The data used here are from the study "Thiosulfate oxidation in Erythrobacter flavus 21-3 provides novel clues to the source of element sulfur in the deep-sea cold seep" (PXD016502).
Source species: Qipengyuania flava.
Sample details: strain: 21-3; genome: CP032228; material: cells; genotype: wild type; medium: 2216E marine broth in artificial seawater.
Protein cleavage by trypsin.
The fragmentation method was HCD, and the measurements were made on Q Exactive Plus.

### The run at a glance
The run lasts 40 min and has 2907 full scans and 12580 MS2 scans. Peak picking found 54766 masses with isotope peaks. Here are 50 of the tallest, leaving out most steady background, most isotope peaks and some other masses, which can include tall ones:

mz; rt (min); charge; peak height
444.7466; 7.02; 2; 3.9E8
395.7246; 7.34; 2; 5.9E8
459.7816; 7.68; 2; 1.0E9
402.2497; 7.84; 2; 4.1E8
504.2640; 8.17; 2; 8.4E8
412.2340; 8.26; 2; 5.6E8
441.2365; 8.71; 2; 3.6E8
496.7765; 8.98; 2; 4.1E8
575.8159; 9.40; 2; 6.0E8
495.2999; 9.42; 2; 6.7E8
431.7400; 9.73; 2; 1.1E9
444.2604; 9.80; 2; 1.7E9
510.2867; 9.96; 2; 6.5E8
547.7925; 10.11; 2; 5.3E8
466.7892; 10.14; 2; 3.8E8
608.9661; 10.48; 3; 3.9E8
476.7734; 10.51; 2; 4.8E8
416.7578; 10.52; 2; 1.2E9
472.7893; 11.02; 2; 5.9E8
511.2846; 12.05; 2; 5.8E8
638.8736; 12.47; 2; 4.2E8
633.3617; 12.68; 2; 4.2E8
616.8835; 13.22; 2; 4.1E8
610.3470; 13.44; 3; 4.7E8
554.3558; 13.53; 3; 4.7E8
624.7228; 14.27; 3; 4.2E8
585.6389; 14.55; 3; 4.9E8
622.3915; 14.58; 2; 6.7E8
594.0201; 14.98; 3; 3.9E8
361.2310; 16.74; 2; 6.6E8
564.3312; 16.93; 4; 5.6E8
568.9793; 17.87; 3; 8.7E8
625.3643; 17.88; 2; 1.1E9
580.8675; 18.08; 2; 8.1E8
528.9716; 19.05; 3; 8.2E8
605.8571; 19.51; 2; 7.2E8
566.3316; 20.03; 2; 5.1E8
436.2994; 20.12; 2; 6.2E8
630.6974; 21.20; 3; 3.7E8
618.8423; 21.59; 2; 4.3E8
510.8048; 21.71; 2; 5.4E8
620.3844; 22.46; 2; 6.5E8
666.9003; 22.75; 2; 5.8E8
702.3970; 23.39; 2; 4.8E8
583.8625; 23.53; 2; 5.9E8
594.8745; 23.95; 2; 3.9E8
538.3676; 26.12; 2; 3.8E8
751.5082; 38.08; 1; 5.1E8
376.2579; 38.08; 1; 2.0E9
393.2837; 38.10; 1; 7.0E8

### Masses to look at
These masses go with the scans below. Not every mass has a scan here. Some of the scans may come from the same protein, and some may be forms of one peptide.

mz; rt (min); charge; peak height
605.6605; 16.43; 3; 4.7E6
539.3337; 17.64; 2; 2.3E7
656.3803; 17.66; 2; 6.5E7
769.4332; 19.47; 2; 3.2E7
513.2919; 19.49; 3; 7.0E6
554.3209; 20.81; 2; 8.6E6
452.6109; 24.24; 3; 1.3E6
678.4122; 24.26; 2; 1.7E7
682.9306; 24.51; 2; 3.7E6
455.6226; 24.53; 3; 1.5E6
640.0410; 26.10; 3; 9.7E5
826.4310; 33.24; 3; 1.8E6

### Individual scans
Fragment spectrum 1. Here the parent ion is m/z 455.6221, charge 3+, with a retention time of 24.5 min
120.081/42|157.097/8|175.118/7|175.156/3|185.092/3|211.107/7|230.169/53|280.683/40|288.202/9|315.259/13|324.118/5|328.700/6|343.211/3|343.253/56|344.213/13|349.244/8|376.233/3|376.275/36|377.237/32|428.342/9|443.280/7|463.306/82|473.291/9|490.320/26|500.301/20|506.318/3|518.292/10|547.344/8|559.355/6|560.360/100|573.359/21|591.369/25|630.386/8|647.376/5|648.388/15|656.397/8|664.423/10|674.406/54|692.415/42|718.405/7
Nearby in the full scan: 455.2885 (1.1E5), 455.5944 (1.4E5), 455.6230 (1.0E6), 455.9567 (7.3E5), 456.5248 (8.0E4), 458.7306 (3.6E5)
Assignments:
y(1) +K[TMT6plex] 376.275
y(2) +S 463.306
y(3) +P 560.360
y(3)++ 280.683
b(1) +[TMT6plex]-F 377.237
b(2) +L 490.320
b(3) +T 591.369
b(4) +T 692.415
b(3)-H2O 573.359
b(4)-H2O 674.406
a(1) 349.244
a(4) 664.423
int PS-CO 157.097
int PS 185.092
imm(F) 120.081
whole tag 230.169
Putative peptide: [TMT6plex]-FLTTIPSK[TMT6plex], 0.99
From: Lipoprotein-releasing ABC transporter permease subunit (D0Y83_11740, A0A5P6ND22, Qipengyuania flava)

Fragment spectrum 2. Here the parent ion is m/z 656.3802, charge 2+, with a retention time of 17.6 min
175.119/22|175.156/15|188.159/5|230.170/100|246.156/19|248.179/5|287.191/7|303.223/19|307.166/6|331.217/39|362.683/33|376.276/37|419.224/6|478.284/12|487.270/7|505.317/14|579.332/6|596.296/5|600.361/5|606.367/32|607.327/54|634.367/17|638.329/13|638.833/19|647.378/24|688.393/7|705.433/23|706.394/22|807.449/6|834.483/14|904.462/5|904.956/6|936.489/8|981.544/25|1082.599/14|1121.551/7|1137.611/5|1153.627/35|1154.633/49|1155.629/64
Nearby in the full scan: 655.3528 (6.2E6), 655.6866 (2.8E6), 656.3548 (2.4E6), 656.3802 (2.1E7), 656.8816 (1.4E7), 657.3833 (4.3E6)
Assignments:
y(1) +K[TMT6plex] 376.276
y(2) +E 505.317
y(3) +T 606.367
y(4) +V 705.433
y(5) +E 834.483
y(6) +F 981.544
b(1) +[TMT6plex]-T 331.217
b(2) +F 478.284
b(3) +E 607.327
b(4) +V 706.394
b(5) +T 807.449
b(6) +E 936.489
b(4)-H2O 688.393
a(1) 303.223
a(3) 579.332
precursor-H2O++ 647.378
whole tag 230.170
Putative peptide: [TMT6plex]-TFEVTEK[TMT6plex], 0.99
From: MobA-like NTP transferase domain-containing protein (EKJ_08570, A0A3T1CGC3, Qipengyuania flava)

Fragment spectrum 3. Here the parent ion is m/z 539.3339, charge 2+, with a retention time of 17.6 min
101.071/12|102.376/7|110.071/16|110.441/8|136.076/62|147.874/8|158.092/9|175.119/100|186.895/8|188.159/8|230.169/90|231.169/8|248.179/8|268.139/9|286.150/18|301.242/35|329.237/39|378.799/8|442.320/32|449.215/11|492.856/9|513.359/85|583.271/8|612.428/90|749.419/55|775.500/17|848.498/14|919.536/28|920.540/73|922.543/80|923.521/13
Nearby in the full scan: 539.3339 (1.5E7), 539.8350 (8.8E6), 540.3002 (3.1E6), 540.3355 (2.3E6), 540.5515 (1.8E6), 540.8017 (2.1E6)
Assignments:
y(1) +R 175.119
y(6) 749.419
b(1) +[TMT6plex]-V 329.237
b(2) +L 442.320
b(3) +A 513.359
b(4) +V 612.428
b(5) +Y 775.500
y(1)-NH3 158.092
y(2)-NH3 286.150
y(3)-NH3 449.215
a(1) 301.242
imm(Q) 101.071
imm(Y) 136.076
whole tag 230.169
Putative peptide: [TMT6plex]-VLAVYQR, 0.99
From: Peptidase S41 (ctpA, A0A3T1CES3, Qipengyuania flava)

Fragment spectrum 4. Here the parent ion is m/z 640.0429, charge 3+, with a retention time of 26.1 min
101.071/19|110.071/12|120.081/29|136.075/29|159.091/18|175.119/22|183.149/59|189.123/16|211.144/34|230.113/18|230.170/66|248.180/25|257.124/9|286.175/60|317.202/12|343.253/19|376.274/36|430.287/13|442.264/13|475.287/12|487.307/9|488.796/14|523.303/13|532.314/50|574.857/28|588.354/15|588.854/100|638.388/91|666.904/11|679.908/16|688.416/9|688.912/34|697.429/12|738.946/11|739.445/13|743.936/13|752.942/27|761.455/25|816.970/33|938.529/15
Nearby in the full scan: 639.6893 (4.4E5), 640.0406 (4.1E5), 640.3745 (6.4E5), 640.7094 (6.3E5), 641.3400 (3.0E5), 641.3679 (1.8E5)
Assignments: -
Putative peptide: no confident match

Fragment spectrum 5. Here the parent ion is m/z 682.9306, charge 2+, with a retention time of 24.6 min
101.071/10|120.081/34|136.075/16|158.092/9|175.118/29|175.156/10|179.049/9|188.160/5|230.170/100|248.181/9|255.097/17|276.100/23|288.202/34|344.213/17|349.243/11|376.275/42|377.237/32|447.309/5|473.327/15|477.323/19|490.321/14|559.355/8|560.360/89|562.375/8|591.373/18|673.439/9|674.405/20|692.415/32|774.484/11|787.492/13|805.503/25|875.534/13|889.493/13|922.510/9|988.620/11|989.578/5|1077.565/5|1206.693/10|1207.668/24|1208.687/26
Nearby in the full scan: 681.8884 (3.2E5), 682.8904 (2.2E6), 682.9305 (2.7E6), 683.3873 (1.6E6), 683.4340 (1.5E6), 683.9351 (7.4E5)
The same neutral mass as scan 1, at another charge and at about the same time. The peaks in common include scan 1's b(1), b(2), b(3), b(4), y(1) and y(3).
Assignments:
y(1) +K[TMT6plex] 376.275
y(3) +PS 560.360
y(4) +I 673.439
y(5) +T 774.484
y(6) +T 875.534
y(7) +L 988.620
b(1) +[TMT6plex]-F 377.237
b(2) +L 490.321
b(3) +T 591.373
b(4) +T 692.415
b(5) +I 805.503
b(7) +PS 989.578
b(5)-H2O 787.492
a(1) 349.243
precursor-NH3++ 674.405
imm(F) 120.081
whole tag 230.170
Putative peptide: [TMT6plex]-FLTTIPSK[TMT6plex], 0.99
From: Lipoprotein-releasing ABC transporter permease subunit (D0Y83_11740, A0A5P6ND22, Qipengyuania flava)

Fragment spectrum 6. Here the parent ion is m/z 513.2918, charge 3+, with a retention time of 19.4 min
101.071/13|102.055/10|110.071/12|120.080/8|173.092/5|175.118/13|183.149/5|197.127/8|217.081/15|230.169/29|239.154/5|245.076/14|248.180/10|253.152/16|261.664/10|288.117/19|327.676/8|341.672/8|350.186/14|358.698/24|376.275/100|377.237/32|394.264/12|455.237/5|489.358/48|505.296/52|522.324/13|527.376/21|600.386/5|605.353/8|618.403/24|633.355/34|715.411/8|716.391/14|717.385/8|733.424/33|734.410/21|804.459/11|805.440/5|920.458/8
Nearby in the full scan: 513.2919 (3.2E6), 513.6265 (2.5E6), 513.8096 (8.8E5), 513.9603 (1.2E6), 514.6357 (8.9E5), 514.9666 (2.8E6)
Assignments:
y(1) +K[TMT6plex] 376.275
y(2) +L 489.358
y(3) +E 618.403
y(4) +D 733.424
y(5) +A 804.459
b(1) +[TMT6plex]-F 377.237
b(2) +Q 505.296
b(3) +Q 633.355
b(5) +TA 805.440
b(6) +D 920.458
y(3)-H2O 600.386
y(4)-H2O 715.411
b(4)-H2O 716.391
a(3) 605.353
int TA 173.092
int DE-CO 217.081
int DE 245.076
int TAD 288.117
imm(Q) 101.071
imm(E) 102.055
imm(F) 120.080
whole tag 230.169
Putative peptide: [TMT6plex]-FQQTADELK[TMT6plex], 0.99
From: Peptidase S41 (ctpA, A0A3T1CES3, Qipengyuania flava)

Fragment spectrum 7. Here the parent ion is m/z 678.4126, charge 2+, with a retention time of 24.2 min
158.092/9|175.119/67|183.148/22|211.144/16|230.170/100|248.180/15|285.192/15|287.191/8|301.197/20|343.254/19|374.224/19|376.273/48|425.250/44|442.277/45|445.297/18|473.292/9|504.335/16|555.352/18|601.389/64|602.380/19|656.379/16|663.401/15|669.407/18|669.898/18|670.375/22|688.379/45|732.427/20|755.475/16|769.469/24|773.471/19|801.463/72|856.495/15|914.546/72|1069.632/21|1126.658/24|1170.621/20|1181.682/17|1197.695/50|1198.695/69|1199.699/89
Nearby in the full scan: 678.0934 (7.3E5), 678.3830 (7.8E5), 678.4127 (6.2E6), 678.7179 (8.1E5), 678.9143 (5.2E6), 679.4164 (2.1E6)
Assignments:
y(1) +R 175.119
y(4) +PLG 442.277
y(5) +L 555.352
y(7) +SL 755.475
y(10) +SVQ 1069.632
b(1) +[TMT6plex]-G 287.191
b(2) +S 374.224
b(3) +V 473.292
b(5) +QS 688.379
b(6) +L 801.463
b(7) +L 914.546
y(1)-NH3 158.092
y(4)-NH3 425.250
b(5)-H2O 670.375
a(3) 445.297
a(6) 773.471
precursor-H2O++ 669.407
precursor-NH3++ 669.898
int LP-CO 183.148
int LP 211.144
whole tag 230.170
Putative peptide: [TMT6plex]-GSVQSLLPLGR, 0.99
From: Peptidase S41 (ctpA, A0A3T1CES3, Qipengyuania flava)

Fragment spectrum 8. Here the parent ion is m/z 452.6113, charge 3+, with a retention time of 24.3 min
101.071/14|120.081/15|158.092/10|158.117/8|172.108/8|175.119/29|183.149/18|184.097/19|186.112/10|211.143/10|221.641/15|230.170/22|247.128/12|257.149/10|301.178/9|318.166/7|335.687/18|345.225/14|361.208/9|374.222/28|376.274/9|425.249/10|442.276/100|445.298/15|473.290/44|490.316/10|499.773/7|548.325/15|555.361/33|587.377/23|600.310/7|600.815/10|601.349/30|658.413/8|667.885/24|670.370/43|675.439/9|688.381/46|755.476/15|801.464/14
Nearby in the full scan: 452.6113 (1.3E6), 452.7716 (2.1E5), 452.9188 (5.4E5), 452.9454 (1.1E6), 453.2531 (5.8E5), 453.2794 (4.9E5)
Same neutral mass as scan 7, in a different charge state and at about the same time. Shared peaks include scan 7's b(2), b(3), b(5), b(6), y(1), y(4), y(5) and y(7).
Assignments:
y(1) +R 175.119
y(3) +LG 345.225
y(4) +P 442.276
y(4)++ 221.641
y(5) +L 555.361
y(7) +SL 755.476
b(2) +[TMT6plex]-GS 374.222
b(3) +V 473.290
b(4) +Q 601.349
b(5) +S 688.381
b(6) +L 801.464
y(1)-NH3 158.092
y(4)-NH3 425.249
b(5)-H2O 670.370
a(3) 445.298
int LP-CO 183.149
int LP 211.143
imm(Q) 101.071
whole tag 230.170
Putative peptide: [TMT6plex]-GSVQSLLPLGR, 0.99
From: Peptidase S41 (ctpA, A0A3T1CES3, Qipengyuania flava)

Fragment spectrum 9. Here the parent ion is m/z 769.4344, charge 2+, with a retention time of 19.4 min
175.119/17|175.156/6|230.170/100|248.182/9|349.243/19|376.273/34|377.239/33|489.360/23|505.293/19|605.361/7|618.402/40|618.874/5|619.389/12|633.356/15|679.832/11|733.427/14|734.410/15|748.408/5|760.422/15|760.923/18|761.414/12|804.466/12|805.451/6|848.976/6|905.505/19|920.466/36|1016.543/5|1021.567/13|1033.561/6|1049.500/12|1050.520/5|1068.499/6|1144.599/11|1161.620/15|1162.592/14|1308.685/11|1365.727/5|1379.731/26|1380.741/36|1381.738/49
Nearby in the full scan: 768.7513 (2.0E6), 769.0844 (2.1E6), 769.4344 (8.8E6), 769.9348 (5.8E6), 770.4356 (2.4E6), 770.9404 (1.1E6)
The same neutral mass as scan 6, in a different charge state and at about the same time. The peaks in common include that scan's b(3), b(5), b(6), y(1), y(2), y(3), y(4) and y(5).
Assignments:
y(1) +K[TMT6plex] 376.273
y(2) +L 489.360
y(3) +E 618.402
y(4) +D 733.427
y(5) +A 804.466
y(6) +T 905.505
y(7) +Q 1033.561
y(8) +Q 1161.620
b(1) +[TMT6plex]-F 377.239
b(2) +Q 505.293
b(3) +Q 633.356
b(4) +T 734.410
b(5) +A 805.451
b(6) +D 920.466
b(7) +E 1049.500
b(8) +L 1162.592
y(7)-NH3 1016.543
b(8)-H2O 1144.599
a(1) 349.243
a(3) 605.361
precursor-H2O++ 760.422
precursor-NH3++ 760.923
whole tag 230.170
Putative peptide: [TMT6plex]-FQQTADELK[TMT6plex], 0.99
From: Peptidase S41 (ctpA, A0A3T1CES3, Qipengyuania flava)

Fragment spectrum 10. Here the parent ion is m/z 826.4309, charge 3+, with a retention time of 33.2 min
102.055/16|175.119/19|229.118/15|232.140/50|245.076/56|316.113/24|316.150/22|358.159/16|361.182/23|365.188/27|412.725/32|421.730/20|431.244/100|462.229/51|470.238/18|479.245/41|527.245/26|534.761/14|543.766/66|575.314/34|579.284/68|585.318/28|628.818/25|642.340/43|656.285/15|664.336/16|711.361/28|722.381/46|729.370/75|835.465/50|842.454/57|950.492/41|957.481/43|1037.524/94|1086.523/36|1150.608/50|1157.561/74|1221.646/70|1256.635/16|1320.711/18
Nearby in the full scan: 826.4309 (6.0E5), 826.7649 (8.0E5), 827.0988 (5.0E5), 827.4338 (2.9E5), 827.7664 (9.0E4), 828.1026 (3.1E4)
Assignments:
y(1) +R 175.119
y(2) +G 232.140
y(3) +E 361.182
y(4) +T 462.229
y(5) +L 575.314
y(6) +F 722.381
y(7) +L 835.465
y(8) +D 950.492
y(9) +S 1037.524
y(10) +L 1150.608
y(11) +A 1221.646
y(12) +V 1320.711
b(2) +[TMT6plex]-SN 431.244
b(4) +PG 585.318
b(5) +G 642.340
b(6) +S 729.370
b(7) +L 842.454
b(8) +D 957.481
b(9) +E 1086.523
b(10) +A 1157.561
b(11) +V 1256.635
b(6)-H2O 711.361
int LD 229.118
int DE 245.076
int DEA 316.113
int SLD 316.150
int LDE 358.159
int PGGSLD 527.245
imm(E) 102.055
Putative peptide: [TMT6plex]-SNPGGSLDEAVALSDLFLTEGR, 0.99
From: Peptidase S41 (ctpA, A0A3T1CES3, Qipengyuania flava)

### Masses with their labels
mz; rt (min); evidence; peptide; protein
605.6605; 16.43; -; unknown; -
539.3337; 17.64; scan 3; [TMT6plex]-VLAVYQR; ctpA
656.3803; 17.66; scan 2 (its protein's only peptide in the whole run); [TMT6plex]-TFEVTEK[TMT6plex]; MobA-like NTP transferase domain-containing protein (A0A3T1CGC3) (rests on one peptide)
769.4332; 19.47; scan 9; [TMT6plex]-FQQTADELK[TMT6plex]; ctpA
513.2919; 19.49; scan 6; [TMT6plex]-FQQTADELK[TMT6plex]; ctpA
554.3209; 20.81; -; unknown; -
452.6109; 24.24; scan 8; [TMT6plex]-GSVQSLLPLGR; ctpA
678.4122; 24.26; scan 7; [TMT6plex]-GSVQSLLPLGR; ctpA
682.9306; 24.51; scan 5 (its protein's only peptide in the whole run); [TMT6plex]-FLTTIPSK[TMT6plex]; Lipoprotein-releasing ABC transporter permease subunit (A0A5P6ND22) (rests on one peptide)
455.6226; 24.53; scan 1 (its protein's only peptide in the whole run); [TMT6plex]-FLTTIPSK[TMT6plex]; Lipoprotein-releasing ABC transporter permease subunit (A0A5P6ND22) (rests on one peptide)
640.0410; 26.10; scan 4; unknown; -
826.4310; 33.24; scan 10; [TMT6plex]-SNPGGSLDEAVALSDLFLTEGR; ctpA

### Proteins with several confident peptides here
- Scans 3, 6, 7, 8, 9 and 10: 4 peptides of Peptidase S41 (ctpA, A0A3T1CES3, Qipengyuania flava). These scans cover residues 50-56, 245-266, 333-343 and 419-427 of its 456 residues.